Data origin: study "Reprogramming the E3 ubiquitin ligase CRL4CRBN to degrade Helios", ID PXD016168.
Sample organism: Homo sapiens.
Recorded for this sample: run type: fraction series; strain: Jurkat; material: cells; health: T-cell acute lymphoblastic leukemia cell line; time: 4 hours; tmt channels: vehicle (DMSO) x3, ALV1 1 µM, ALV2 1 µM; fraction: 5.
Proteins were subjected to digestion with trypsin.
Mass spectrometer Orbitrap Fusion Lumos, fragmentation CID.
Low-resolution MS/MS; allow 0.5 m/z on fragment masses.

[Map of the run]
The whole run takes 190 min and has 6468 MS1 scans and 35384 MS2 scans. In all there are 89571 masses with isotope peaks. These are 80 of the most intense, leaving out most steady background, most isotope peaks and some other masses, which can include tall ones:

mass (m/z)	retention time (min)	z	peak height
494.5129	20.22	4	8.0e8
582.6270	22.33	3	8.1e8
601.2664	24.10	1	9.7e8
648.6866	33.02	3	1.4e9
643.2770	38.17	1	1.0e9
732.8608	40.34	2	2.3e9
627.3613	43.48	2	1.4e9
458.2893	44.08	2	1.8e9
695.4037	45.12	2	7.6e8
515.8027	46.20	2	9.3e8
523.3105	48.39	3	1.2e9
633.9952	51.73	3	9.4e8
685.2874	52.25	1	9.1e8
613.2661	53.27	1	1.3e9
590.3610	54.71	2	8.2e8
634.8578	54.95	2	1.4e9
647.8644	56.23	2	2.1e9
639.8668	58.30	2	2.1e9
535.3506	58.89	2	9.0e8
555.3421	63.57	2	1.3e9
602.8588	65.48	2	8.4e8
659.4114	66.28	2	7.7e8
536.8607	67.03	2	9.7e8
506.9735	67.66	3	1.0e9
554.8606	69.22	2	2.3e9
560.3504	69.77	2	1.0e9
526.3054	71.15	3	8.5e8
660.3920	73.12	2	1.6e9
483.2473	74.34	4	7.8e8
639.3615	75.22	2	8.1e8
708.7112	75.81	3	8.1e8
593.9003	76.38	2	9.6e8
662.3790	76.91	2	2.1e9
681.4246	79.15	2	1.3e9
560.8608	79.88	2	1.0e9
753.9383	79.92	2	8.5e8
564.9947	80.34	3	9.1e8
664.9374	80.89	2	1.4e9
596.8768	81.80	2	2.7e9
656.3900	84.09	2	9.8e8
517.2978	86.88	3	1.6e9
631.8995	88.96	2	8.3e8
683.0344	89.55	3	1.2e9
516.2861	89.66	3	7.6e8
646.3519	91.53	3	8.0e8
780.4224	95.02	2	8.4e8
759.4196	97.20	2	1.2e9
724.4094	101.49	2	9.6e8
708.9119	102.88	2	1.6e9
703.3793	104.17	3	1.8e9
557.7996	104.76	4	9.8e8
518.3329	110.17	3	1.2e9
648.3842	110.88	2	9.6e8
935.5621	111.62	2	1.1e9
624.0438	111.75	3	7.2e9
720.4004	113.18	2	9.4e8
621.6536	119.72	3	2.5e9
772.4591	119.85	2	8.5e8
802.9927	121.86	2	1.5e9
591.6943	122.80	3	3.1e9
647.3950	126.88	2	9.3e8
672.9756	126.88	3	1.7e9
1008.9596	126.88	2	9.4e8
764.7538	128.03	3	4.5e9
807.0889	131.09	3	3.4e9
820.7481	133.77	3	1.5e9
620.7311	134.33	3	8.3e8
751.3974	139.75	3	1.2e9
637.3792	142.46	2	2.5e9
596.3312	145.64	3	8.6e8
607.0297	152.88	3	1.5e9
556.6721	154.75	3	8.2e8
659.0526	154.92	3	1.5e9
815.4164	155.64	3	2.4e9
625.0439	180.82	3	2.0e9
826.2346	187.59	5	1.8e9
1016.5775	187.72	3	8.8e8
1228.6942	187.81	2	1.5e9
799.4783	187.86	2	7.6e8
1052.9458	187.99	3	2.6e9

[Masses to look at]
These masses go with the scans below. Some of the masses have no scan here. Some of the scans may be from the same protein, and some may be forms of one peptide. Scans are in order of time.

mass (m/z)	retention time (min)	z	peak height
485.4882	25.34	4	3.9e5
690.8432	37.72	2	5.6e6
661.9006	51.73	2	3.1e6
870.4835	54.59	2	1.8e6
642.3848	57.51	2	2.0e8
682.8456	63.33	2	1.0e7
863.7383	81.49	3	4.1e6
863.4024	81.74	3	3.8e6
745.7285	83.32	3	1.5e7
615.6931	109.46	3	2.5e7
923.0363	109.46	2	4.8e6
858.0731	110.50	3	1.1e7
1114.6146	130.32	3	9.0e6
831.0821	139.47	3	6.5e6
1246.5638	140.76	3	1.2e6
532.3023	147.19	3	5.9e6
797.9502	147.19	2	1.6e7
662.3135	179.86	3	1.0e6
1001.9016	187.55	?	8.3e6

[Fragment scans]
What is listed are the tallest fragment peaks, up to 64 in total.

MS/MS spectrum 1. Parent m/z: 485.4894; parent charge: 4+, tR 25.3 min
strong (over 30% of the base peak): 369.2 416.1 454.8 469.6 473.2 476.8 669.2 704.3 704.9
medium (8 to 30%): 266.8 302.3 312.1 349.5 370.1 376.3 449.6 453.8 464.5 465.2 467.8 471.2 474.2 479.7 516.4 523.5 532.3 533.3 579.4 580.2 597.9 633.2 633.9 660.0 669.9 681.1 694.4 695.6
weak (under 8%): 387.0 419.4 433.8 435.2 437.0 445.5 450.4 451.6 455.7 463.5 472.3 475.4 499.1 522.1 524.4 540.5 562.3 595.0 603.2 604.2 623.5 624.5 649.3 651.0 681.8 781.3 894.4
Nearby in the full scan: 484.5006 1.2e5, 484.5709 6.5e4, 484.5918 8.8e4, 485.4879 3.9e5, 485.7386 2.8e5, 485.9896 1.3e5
Fragment assignments: 312.1 y2 +HR | 369.2 y3 +G | 532.3 y4 +Y | 266.8 y4^2 | 603.2 y5 +A | 302.3 y5^2 | 454.8 y8^2 +YAA | 523.5 y9^2 +H | 349.5 y9^3 | 623.5 y11^2 +SI | 681.1 y12^2 +N(deam) | 579.4 b3 +(tmt)-EGY | 694.4 b4 +N(deam) | 781.3 b5 +S | 894.4 b6 +I | 516.4 b7^2 +H | 597.9 b8^2 +Y | 633.2 b9^2 +A | 669.2 b10^2 +A | 704.3 b11^2 +A | 660.0 b10-18^2 | 416.1 y11^3 or b2 | 370.1 y3 isotope | 533.3 y4 isotope
Suggested sequence: (tmt)-EGYN(deam)SIHYAAAYGHR
Estimated probability: 98%
Could also be: none in contention
From: Serine/threonine-protein phosphatase 6 regulatory ankyrin repeat subunit B (ANKRD44, Q8N8A2)

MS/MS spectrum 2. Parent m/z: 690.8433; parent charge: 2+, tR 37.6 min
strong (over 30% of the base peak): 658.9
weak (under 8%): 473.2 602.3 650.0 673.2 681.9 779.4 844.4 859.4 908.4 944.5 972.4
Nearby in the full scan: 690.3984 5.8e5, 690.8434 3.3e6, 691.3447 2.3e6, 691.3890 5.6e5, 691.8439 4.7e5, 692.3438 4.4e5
Fragment assignments: 908.4 y7 | 473.2 b2 +(tmt)-QD | 602.3 b3 +E | 859.4 b5 +AW | 972.4 b6 +I | 681.9 parent-18^2
Suggested sequence: (tmt)-QDEAWIM(ox)SR
Estimated probability: 90%
Could also be: none in contention
From: Trinucleotide repeat-containing gene 6C protein (TNRC6C, Q9HCJ0)

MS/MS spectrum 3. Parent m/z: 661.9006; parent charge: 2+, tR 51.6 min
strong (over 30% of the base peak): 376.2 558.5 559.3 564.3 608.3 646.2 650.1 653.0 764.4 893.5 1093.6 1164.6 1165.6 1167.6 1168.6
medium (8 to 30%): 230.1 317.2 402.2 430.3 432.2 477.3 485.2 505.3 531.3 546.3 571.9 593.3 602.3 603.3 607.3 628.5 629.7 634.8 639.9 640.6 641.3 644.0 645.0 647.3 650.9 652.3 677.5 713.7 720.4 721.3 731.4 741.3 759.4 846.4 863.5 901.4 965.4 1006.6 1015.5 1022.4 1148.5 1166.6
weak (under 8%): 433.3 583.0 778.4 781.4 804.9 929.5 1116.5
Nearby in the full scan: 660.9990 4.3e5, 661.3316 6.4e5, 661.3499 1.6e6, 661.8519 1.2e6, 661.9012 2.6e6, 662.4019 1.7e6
Fragment assignments: 376.2 y1 +K(tmt) | 477.3 y2 +T | 564.3 y3 +S | 677.5 y4 +I | 764.4 y5 +S | 893.5 y6 +E | 1006.6 y7 +L | 317.2 b1 +(tmt)-S | 430.3 b2 +L | 559.3 b3 +E | 646.2 b4 +S | 759.4 b5 +I | 846.4 b6 +S | 546.3 y3-18 | 741.3 b5-18 | 929.5 b7-18 | 402.2 a2 | 531.3 a3 | 731.4 a5 | 653.0 parent-18^2 | 647.3 b4 isotope
Suggested sequence: (tmt)-SLESISTK(tmt)
Estimated probability: 99%
Could also be: none in contention
From: Probable ATP-dependent RNA helicase DDX60-like (DDX60L, Q5H9U9)

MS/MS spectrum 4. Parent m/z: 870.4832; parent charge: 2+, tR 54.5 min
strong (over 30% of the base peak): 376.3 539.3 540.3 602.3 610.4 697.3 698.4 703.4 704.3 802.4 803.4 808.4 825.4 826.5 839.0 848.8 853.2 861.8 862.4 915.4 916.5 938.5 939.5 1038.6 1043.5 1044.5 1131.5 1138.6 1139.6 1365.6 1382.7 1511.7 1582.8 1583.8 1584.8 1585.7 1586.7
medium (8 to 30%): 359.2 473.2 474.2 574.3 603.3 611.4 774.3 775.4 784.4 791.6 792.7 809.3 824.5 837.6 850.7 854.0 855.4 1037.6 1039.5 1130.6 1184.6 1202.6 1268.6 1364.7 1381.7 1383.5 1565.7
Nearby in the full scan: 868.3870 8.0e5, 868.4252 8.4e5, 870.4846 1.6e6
Fragment assignments: 376.3 y1 +K(tmt) | 539.3 y2 +Y | 610.4 y3 +A | 697.3 y4 +S | 825.4 y5 +Q | 938.5 y6 +I | 1037.6 y7 +V | 1138.6 y8 +T | 1381.7 y10 +NE | 359.2 b1 +(tmt)-E | 473.2 b2 +N | 602.3 b3 +E | 703.4 b4 +T | 802.4 b5 +V | 915.4 b6 +I | 1043.5 b7 +Q | 1130.6 b8 +S | 1364.7 b10 +AY | 784.4 b5-18 | 1184.6 b9-17 | 574.3 a3 | 861.8 parent-18^2
Suggested sequence: (tmt)-ENETVIQSAYK(tmt)
Estimated probability: 99%
Could also be: none in contention
From: Probable ATP-dependent RNA helicase DDX60-like (DDX60L, Q5H9U9)

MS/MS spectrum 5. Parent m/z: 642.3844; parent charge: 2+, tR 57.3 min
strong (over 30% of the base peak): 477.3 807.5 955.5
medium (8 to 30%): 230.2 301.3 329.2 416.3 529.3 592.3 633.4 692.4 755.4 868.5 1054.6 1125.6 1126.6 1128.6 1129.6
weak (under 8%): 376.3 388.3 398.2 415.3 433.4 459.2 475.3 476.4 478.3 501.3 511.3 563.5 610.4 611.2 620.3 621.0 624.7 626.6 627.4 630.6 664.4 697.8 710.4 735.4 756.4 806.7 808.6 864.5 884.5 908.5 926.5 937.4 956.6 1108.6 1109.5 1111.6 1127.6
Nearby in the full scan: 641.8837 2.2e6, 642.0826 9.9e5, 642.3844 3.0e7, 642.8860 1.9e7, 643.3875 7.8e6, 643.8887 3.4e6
Fragment assignments: 376.3 y1 +K(tmt) | 477.3 y2 +T | 592.3 y3 +D | 755.4 y4 +Y | 868.5 y5 +I | 955.5 y6 +S | 329.2 b1 +(tmt)-V | 416.3 b2 +S | 529.3 b3 +I | 692.4 b4 +Y | 807.5 b5 +D | 908.5 b6 +T | 511.3 b3-18 | 301.3 a1 | 501.3 a3 | 633.4 parent-18^2 | 756.4 y4 isotope | 808.6 b5 isotope | 956.6 y6 isotope
Suggested sequence: (tmt)-VSIYDTK(tmt)
Estimated probability: 99%
Could also be: none in contention
From: T-cell surface antigen CD2 (CD2, P06729)

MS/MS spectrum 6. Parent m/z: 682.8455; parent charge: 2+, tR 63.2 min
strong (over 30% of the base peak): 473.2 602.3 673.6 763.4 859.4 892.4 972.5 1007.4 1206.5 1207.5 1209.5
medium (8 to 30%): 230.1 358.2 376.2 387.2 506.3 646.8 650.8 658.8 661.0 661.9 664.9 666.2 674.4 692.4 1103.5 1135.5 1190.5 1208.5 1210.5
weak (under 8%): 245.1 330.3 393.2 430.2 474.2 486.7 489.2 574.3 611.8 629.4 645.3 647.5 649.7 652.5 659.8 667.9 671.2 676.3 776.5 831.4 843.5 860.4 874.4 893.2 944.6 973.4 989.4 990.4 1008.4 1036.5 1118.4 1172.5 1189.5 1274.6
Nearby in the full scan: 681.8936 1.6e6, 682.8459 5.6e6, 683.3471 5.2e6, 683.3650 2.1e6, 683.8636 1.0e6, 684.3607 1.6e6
Compared with scan 2, this peptide measures about 16.00 Da lighter. Shared peaks include that scan's b2, b3, b5 and b6. Shifted by that mass: that scan's y7 to 892.4.
Fragment assignments: 393.2 y3 +MSR | 506.3 y4 +I | 692.4 y5 +W | 763.4 y6 +A | 892.4 y7 +E | 1007.4 y8 +D | 358.2 b1 +(tmt)-Q | 473.2 b2 +D | 602.3 b3 +E | 859.4 b5 +AW | 972.5 b6 +I | 1103.5 b7 +M | 1190.5 b8 +S | 245.1 y2-17 | 376.2 y3-17 | 489.2 y4-17 | 874.4 y7-18 | 989.4 y8-18 | 1172.5 b8-18 | 330.3 a1 | 574.3 a3 | 645.3 a4 | 831.4 a5 | 944.6 a6 | 673.6 parent-18^2 | 474.2 b2 isotope | 860.4 b5 isotope | 893.2 y7 isotope | 973.4 b6 isotope | 1008.4 y8 isotope
Suggested sequence: (tmt)-QDEAWIMSR
Estimated probability: 99%
Could also be: none in contention
From: Trinucleotide repeat-containing gene 6C protein (TNRC6C, Q9HCJ0)

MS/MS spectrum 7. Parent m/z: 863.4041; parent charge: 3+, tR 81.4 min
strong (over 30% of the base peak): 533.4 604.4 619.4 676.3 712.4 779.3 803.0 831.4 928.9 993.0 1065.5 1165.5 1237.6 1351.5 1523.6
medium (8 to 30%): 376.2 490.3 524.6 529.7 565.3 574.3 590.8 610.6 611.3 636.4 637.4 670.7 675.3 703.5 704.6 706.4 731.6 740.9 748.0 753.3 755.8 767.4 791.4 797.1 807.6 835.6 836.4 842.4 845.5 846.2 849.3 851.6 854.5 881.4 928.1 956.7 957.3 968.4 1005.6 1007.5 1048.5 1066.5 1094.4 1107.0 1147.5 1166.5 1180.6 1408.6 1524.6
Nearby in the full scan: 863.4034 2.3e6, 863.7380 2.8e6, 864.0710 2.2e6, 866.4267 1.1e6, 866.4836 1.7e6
Fragment assignments: 376.2 y1 +K(tmt) | 490.3 y2 +N | 604.4 y3 +N | 767.4 y4 +Y | 881.4 y5 +N | 968.4 y6 +S | 1065.5 y7 +P | 533.4 y7^2 | 1180.6 y8 +D | 590.8 y8^2 | 1237.6 y9 +G | 712.4 y10^2 +W | 748.0 y11^2 +A | 791.4 y12^2 +S | 928.1 y15^2 +DGT | 849.3 b5 | 1007.5 b7 +GT | 1094.4 b8 +S | 1165.5 b9 +A | 1351.5 b10 +W | 676.3 b10^2 | 1408.6 b11 +G | 1523.6 b12 +D | 854.5 b14^2 +PS | 993.0 b16^2 +NY | 1048.5 y7-17 | 831.4 b5-18 | 1147.5 b9-18 | 574.3 b9-18^2 | 753.3 b12-18^2 | 845.5 b14-18^2 | 619.4 b3 or y9^2 | 1107.0 b18^2 or y18^2 | 1066.5 y7 isotope | 1166.5 b9 isotope | 1524.6 b12 isotope
Suggested sequence: (tmt)-M(ox)EIDDGTSAWGDPSNYNNK(tmt)
Estimated probability: 99%
Could also be: none in contention
From: Trinucleotide repeat-containing gene 6C protein (TNRC6C, Q9HCJ0)

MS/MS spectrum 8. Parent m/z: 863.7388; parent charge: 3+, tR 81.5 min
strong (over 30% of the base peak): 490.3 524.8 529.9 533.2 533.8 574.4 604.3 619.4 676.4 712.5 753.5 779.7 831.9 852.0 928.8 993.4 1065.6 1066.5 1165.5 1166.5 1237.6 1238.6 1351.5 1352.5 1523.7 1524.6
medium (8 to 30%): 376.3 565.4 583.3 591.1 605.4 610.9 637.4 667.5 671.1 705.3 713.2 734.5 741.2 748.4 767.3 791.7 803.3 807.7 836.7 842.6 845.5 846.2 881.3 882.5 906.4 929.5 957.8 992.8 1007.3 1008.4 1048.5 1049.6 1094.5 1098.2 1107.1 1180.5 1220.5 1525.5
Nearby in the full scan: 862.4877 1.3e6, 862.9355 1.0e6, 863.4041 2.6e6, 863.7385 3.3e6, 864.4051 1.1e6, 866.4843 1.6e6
Fragment assignments: 376.3 y1 +K(tmt) | 490.3 y2 +N | 604.3 y3 +N | 767.3 y4 +Y | 1065.6 y7 +PSN | 1180.5 y8 +D | 1237.6 y9 +G | 712.5 y10^2 +W | 791.7 y12^2 +SA | 734.5 b4 | 906.4 b6 +DG | 1094.5 b8 +TS | 1165.5 b9 +A | 583.3 b9^2 | 1351.5 b10 +W | 676.4 b10^2 | 1523.7 b12 +GD | 1048.5 y7-17 | 574.4 b9-18^2 | 667.5 b10-18^2 | 753.5 b12-18^2 | 845.5 b14-18^2 | 619.4 y9^2 or b3 | 1098.2 b18-18^2 or y18-17^2 | 1049.6 y7-17 isotope | 1166.5 b9 isotope | 1238.6 y9 isotope
Suggested sequence: (tmt)-M(ox)EIDDGTSAWGDPSNYNNK(tmt) at M+1
Estimated probability: 99%
Could also be: none in contention
From: Trinucleotide repeat-containing gene 6C protein (TNRC6C, Q9HCJ0)

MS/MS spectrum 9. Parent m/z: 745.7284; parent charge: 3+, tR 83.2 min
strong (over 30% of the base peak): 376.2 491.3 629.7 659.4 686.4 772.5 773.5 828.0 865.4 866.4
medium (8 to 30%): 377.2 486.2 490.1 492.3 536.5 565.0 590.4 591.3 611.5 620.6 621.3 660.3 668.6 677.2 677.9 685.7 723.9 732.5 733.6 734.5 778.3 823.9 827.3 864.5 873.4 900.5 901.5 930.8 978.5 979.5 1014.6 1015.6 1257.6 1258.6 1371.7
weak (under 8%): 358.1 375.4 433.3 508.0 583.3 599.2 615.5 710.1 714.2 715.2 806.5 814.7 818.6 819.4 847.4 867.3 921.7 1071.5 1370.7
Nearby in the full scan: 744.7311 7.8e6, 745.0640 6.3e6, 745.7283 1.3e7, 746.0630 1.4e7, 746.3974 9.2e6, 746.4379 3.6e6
Fragment assignments: 376.2 y1 +K(tmt) | 491.3 y2 +D | 590.4 y3 +V | 865.4 y5 +DC(cam) | 433.3 y5^2 | 978.5 y6 +I | 611.5 y9^2 +GGE | 668.6 y10^2 +N | 732.5 y11^2 +Q | 659.4 b4 | 772.5 b5 +I | 900.5 b6 +Q | 1014.6 b7 +N | 1071.5 b8 +G | 536.5 b8^2 | 565.0 b9^2 +G | 1257.6 b10 +E | 629.7 b10^2 | 1370.7 b11 +I | 686.4 b11^2 | 873.4 b14^2 +DC(cam)V | 930.8 b15^2 +D | 847.4 y5-18 | 734.5 b12-18^2 | 921.7 b15-18^2 | 377.2 y1 isotope | 492.3 y2 isotope | 591.3 y3 isotope | 660.3 b4 isotope | 866.4 y5 isotope | 979.5 y6 isotope
Suggested sequence: (tmt)-SQTLIQNGGEIDC(cam)VDK(tmt)
Estimated probability: 99%
Could also be: none in contention
From: Serine/threonine-protein phosphatase 6 regulatory ankyrin repeat subunit B (ANKRD44, Q8N8A2)

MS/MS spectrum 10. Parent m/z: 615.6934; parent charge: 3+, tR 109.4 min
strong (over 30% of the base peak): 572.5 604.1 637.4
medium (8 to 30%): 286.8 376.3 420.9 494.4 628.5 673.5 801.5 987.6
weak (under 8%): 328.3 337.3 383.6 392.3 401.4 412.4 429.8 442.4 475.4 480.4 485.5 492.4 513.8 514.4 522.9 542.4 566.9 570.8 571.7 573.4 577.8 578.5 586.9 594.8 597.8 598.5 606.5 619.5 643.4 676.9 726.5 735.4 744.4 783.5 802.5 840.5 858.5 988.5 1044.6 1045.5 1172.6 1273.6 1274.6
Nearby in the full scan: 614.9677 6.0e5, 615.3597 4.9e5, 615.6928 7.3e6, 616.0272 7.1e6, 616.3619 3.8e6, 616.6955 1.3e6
Fragment assignments: 376.3 y1 +K(tmt) | 475.4 y2 +V | 572.5 y3 +P | 286.8 y3^2 | 673.5 y4 +T | 337.3 y4^2 | 858.5 y6 +GQ | 442.4 b2 +(tmt)-VL | 643.4 b4 +SN | 744.4 b5 +T | 987.6 b7 +GW | 494.4 b7^2 | 1172.6 b9 +GQ | 586.9 b9^2 | 1273.6 b10 +T | 637.4 b10^2 | 735.4 b12^2 +PV | 840.5 y6-18 | 420.9 y6-18^2 | 628.5 b10-18^2 | 801.5 y5 or b6 | 573.4 y3 isotope | 988.5 b7 isotope | 1274.6 b10 isotope
Suggested sequence: (tmt)-VLSNTGWGQTPVK(tmt)
Estimated probability: 99%
Could also be: none in contention
From: Trinucleotide repeat-containing gene 6C protein (TNRC6C, Q9HCJ0)

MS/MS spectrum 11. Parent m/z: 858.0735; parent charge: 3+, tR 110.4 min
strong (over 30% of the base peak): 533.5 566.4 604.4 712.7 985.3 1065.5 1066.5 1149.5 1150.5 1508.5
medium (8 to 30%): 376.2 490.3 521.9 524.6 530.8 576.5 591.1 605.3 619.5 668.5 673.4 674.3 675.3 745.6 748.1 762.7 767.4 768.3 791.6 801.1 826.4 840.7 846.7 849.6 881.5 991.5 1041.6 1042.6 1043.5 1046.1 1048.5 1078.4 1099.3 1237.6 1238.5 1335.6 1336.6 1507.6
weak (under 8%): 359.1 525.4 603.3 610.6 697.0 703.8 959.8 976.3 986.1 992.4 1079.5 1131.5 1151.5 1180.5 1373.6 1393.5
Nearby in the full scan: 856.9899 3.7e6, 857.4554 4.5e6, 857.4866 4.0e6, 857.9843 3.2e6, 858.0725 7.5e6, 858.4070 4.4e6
Against scan 7, this peptide measures about 15.99 Da lighter. Recurring here: that scan's y5, y7, y7^2, y8, y9, y10^2, y11^2 and y12^2. Shifted by that mass, divided by the ion's charge: that scan's b7 to 991.5, b8 to 1078.4, b9 to 1149.5, b10 to 1335.6, b10^2 to 668.5.
Fragment assignments: 376.2 y1 +K(tmt) | 490.3 y2 +N | 604.4 y3 +N | 767.4 y4 +Y | 881.5 y5 +N | 1065.5 y7 +PS | 533.5 y7^2 | 1180.5 y8 +D | 1237.6 y9 +G | 619.5 y9^2 | 712.7 y10^2 +W | 748.1 y11^2 +A | 791.6 y12^2 +S | 603.3 b3 +(tmt)-MEI | 991.5 b7 | 1078.4 b8 +S | 1149.5 b9 +A | 1335.6 b10 +W | 668.5 b10^2 | 697.0 b11^2 +G | 1507.6 b12 +D | 846.7 b14^2 +PS | 1099.3 b18^2 | 1048.5 y7-17 | 1131.5 b9-18 | 566.4 b9-18^2 | 985.3 b16^2 or y16^2 | 605.3 y3 isotope | 992.4 b7 isotope | 1066.5 y7 isotope | 1079.5 b8 isotope | 1150.5 b9 isotope | 1238.5 y9 isotope
Suggested sequence: (tmt)-MEIDDGTSAWGDPSNYNNK(tmt)
Estimated probability: 99%
Could also be: none in contention
From: Trinucleotide repeat-containing gene 6C protein (TNRC6C, Q9HCJ0)

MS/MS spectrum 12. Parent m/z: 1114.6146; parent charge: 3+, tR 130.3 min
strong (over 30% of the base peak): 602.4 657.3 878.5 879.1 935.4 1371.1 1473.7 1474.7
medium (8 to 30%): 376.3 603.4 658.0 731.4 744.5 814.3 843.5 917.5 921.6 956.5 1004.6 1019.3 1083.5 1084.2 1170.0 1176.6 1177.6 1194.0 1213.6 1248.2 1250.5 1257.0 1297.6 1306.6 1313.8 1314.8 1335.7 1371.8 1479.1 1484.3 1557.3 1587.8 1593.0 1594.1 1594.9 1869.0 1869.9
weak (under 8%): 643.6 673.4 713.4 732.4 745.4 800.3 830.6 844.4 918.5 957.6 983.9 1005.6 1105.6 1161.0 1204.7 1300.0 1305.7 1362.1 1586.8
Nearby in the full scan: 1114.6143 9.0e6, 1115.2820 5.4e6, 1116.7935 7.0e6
Fragment assignments: 376.3 y1 +K(tmt) | 731.4 y4 +EPE | 830.6 y5 +V | 917.5 y6 +S | 1004.6 y7 +S | 1105.6 y8 +T | 1176.6 y9 +A | 1305.7 y10 +E | 1473.7 y12 +PA | 1586.8 y13 +L | 1194.0 y18^2 | 1250.5 y19^2 +L | 1300.0 y20^2 +V | 1335.7 y21^2 +A | 1479.1 y24^2 +SEA | 673.4 b5 | 744.5 b6 +A | 843.5 b7 +V | 956.5 b8 +L | 1313.8 b9 +K(tmt) | 657.3 b9^2 | 814.3 b12^2 +PSE | 878.5 b13^2 +E | 1869.0 b14 +L | 935.4 b14^2 | 983.9 b15^2 +P | 1083.5 b17^2 +AE | 1170.0 b19^2 +AT | 1213.6 b20^2 +S | 1257.0 b21^2 +S | 1306.6 b22^2 +V | 713.4 y4-18 | 602.4 y3 or b4 | 1019.3 b16^2 or y25^3 | 1371.1 y22^2 or b23^2 | 732.4 y4 isotope | 745.4 b6 isotope | 844.4 b7 isotope | 918.5 y6 isotope | 957.6 b8 isotope | 1005.6 y7 isotope | 1177.6 y9 isotope | 1314.8 b9 isotope | 1474.7 y12 isotope | 1869.9 b14 isotope
Suggested sequence: (tmt)-GVSEAAVLK(tmt)PSEELPAEATSSVEPEK(tmt)
Estimated probability: 99%
Could also be: none in contention
From: SR-related and CTD-associated factor 4 (SCAF4, O95104)

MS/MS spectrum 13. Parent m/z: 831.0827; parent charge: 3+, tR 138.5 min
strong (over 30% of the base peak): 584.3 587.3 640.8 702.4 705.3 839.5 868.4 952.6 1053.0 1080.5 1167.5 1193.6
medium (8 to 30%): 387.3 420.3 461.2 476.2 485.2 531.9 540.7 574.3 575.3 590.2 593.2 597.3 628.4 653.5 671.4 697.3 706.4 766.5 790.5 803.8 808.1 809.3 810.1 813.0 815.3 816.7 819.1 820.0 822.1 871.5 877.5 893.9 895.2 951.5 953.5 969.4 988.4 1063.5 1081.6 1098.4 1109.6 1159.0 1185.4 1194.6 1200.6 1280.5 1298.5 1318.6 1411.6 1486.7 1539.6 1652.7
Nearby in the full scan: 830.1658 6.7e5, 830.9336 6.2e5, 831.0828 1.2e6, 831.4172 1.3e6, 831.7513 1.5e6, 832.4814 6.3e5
Fragment assignments: 387.3 y3 +IVR | 587.3 y5 +AE | 702.4 y6 +D | 839.5 y7 +H | 420.3 y7^2 | 952.6 y8 +L | 1080.5 y9 +Q | 540.7 y9^2 | 1193.6 y10 +L | 597.3 y10^2 | 893.9 y15^2 | 951.5 y16^2 +D | 461.2 b2 +(tmt)-C(cam)A | 590.2 b3 +E | 705.3 b4 +D | 868.4 b5 +Y | 969.4 b6 +T | 1098.4 b7 +E | 1185.4 b8 +S | 1298.5 b9 +L | 1411.6 b10 +L | 1539.6 b11 +Q | 1652.7 b12 +L | 988.4 b15^2 +HDA | 1053.0 b16^2 +E | 1109.6 b17^2 +I | 1159.0 b18^2 +V | 531.9 y9-18^2 | 1167.5 b8-18 | 640.8 b9-18^2 | 697.3 y12^2 or b10-18^2 | 953.5 y8 isotope | 1081.6 y9 isotope | 1194.6 y10 isotope
Suggested sequence: (tmt)-C(cam)AEDYTESLLQLHDAEIVR
Estimated probability: 99%
Could also be: none in contention
From: Protein regulator of cytokinesis 1 (PRC1, O43663)

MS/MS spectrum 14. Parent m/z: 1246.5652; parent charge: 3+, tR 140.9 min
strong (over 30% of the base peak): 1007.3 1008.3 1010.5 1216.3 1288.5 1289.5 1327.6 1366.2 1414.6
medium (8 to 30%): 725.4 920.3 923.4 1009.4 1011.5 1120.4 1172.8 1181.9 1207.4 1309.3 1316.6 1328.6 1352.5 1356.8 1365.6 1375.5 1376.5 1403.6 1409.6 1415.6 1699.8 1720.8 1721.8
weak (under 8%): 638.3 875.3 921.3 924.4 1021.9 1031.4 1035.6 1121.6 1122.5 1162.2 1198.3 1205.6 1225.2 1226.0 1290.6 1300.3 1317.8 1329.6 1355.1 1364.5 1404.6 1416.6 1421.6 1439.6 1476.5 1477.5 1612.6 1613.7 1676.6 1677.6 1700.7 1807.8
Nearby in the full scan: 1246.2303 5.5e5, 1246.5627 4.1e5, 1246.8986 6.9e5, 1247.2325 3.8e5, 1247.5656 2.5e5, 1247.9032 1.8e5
Fragment assignments: 920.3 y8 | 1007.3 y9 +S | 1120.4 y10 +I | 1288.5 y12 +PA | 1375.5 y13 +S | 1476.5 y14 +T | 1676.6 y16 +SL | 638.3 b4 | 725.4 b5 +S | 923.4 b7 +PT | 1010.5 b8 +S | 1327.6 b11 +PGY | 1414.6 b12 +S | 1612.6 b14 +PT | 1699.8 b15 +S | 1181.9 b21^2 | 1225.2 b22^2 +S | 1309.3 b24^2 +PA | 1365.6 b25^2 +I | 1409.6 b26^2 +S | 1216.3 b22-18^2 | 1356.8 b25-18^2 | 921.3 y8 isotope | 924.4 b7 isotope | 1008.3 y9 isotope | 1011.5 b8 isotope | 1289.5 y12 isotope | 1328.6 b11 isotope | 1376.5 y13 isotope | 1415.6 b12 isotope | 1477.5 y14 isotope | 1613.7 b14 isotope | 1677.6 y16 isotope | 1700.7 b15 isotope
Suggested sequence: (tmt)-GSTYSPTSPGYSPTSPTYSLTSPAISPDDSDEEN at M+1
Estimated probability: 90%
Could also be: none in contention
From: DNA-directed RNA polymerase II subunit RPB1 (POLR2A, P24928)

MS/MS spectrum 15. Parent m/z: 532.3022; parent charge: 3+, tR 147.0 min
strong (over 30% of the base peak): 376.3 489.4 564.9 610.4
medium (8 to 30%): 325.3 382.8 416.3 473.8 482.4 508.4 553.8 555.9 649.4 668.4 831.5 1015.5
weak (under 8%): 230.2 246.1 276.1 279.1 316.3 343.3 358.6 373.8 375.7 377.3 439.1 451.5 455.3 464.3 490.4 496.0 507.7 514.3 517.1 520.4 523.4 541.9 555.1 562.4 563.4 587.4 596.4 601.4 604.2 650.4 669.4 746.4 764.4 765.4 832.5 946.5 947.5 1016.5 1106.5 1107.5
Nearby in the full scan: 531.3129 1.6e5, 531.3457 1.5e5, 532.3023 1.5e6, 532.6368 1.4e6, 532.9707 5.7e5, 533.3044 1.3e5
Fragment assignments: 376.3 y1 +K(tmt) | 489.4 y2 +I | 649.4 y3 +C(cam) | 325.3 y3^2 | 764.4 y4 +D | 382.8 y4^2 | 464.3 y5^2 +Y | 343.3 b1 +(tmt)-I | 668.4 b4 +PDI | 831.5 b5 +Y | 416.3 b5^2 | 946.5 b6 +D | 473.8 b6^2 | 1106.5 b7 +C(cam) | 553.8 b7^2 | 610.4 b8^2 +I | 601.4 b8-18^2 | 377.3 y1 isotope | 490.4 y2 isotope | 669.4 b4 isotope | 765.4 y4 isotope | 832.5 b5 isotope | 947.5 b6 isotope | 1107.5 b7 isotope
Suggested sequence: (tmt)-IPDIYDC(cam)IK(tmt)
Estimated probability: 99%
Could also be: none in contention
From: Inositol hexakisphosphate and diphosphoinositol-pentakisphosphate kinase 2 (PPIP5K2, O43314)

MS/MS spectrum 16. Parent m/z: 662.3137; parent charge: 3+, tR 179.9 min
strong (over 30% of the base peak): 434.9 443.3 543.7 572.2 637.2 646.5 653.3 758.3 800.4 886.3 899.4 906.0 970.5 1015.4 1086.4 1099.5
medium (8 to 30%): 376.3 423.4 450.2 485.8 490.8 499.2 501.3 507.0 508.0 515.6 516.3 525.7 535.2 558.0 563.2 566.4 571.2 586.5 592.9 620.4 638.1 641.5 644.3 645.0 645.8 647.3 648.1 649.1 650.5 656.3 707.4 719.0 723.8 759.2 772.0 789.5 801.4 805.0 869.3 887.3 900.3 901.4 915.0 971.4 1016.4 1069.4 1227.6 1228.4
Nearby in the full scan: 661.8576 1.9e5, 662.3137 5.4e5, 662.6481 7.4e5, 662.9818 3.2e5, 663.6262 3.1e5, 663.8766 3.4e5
Fragment assignments: 443.3 y3 +MHR | 572.2 y4 +E | 758.3 y5 +W | 886.3 y6 +Q | 1015.4 y7 +E | 1086.4 y8 +A | 543.7 y8^2 | 805.0 y12^2 | 637.2 b3 +(tmt)-FME | 800.4 b4 +Y | 899.4 b5 +V | 970.5 b6 +A | 485.8 b6^2 | 1099.5 b7 +E | 1227.6 b8 +Q | 707.4 b9^2 +W | 772.0 b10^2 +E | 906.0 b12^2 +MH | 1069.4 y8-17 | 450.2 y10^3 or b5^2 | 656.3 parent-18^3 | 638.1 b3 isotope | 759.2 y5 isotope | 801.4 b4 isotope | 887.3 y6 isotope | 900.3 b5 isotope | 971.4 b6 isotope | 1016.4 y7 isotope | 1228.4 b8 isotope
Suggested sequence: (tmt)-FMEYVAEQWEMHR
Estimated probability: 99%
Could also be: none in contention
From: Protein regulator of cytokinesis 1 (PRC1, O43663)

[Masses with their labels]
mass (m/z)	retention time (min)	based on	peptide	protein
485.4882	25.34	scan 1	(tmt)-EGYN(deam)SIHYAAAYGHR	ANKRD44
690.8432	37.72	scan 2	(tmt)-QDEAWIM(ox)SR	TNRC6C
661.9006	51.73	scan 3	(tmt)-SLESISTK(tmt)	DDX60L
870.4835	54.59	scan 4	(tmt)-ENETVIQSAYK(tmt)	DDX60L
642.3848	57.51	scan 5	(tmt)-VSIYDTK(tmt)	CD2
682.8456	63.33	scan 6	(tmt)-QDEAWIMSR	TNRC6C
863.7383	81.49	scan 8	(tmt)-M(ox)EIDDGTSAWGDPSNYNNK(tmt) at M+1	TNRC6C
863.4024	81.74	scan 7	(tmt)-M(ox)EIDDGTSAWGDPSNYNNK(tmt)	TNRC6C
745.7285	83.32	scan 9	(tmt)-SQTLIQNGGEIDC(cam)VDK(tmt)	ANKRD44
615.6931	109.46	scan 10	(tmt)-VLSNTGWGQTPVK(tmt)	TNRC6C
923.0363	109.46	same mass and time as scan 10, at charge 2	(tmt)-VLSNTGWGQTPVK(tmt)	TNRC6C
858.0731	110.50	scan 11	(tmt)-MEIDDGTSAWGDPSNYNNK(tmt)	TNRC6C
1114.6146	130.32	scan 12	(tmt)-GVSEAAVLK(tmt)PSEELPAEATSSVEPEK(tmt)	SCAF4
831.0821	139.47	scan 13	(tmt)-C(cam)AEDYTESLLQLHDAEIVR	PRC1
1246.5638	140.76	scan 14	(tmt)-GSTYSPTSPGYSPTSPTYSLTSPAISPDDSDEEN at M+1	POLR2A
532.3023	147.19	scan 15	(tmt)-IPDIYDC(cam)IK(tmt)	PPIP5K2
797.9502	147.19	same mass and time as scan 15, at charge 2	(tmt)-IPDIYDC(cam)IK(tmt)	PPIP5K2
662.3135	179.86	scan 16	(tmt)-FMEYVAEQWEMHR	PRC1
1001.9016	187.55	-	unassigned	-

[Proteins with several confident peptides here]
- Scans 1 and 9: 2 peptides of Serine/threonine-protein phosphatase 6 regulatory ankyrin repeat subunit B (ANKRD44, Q8N8A2). These scans cover residues 322-337 and 531-545 of its 993 residues.
- Scans 2, 6, 7, 8, 10 and 11: 3 peptides of Trinucleotide repeat-containing gene 6C protein (TNRC6C, Q9HCJ0). These scans cover residues 653-665, 932-950 and 1141-1149 of its 1936 residues.
- Scans 3 and 4: 2 peptides of Probable ATP-dependent RNA helicase DDX60-like (DDX60L, Q5H9U9). These scans cover residues 202-212 and 530-537 of its 1706 residues.
- Scans 13 and 16: 2 peptides of Protein regulator of cytokinesis 1 (PRC1, O43663). These scans cover residues 322-340 and 428-440 of its 620 residues.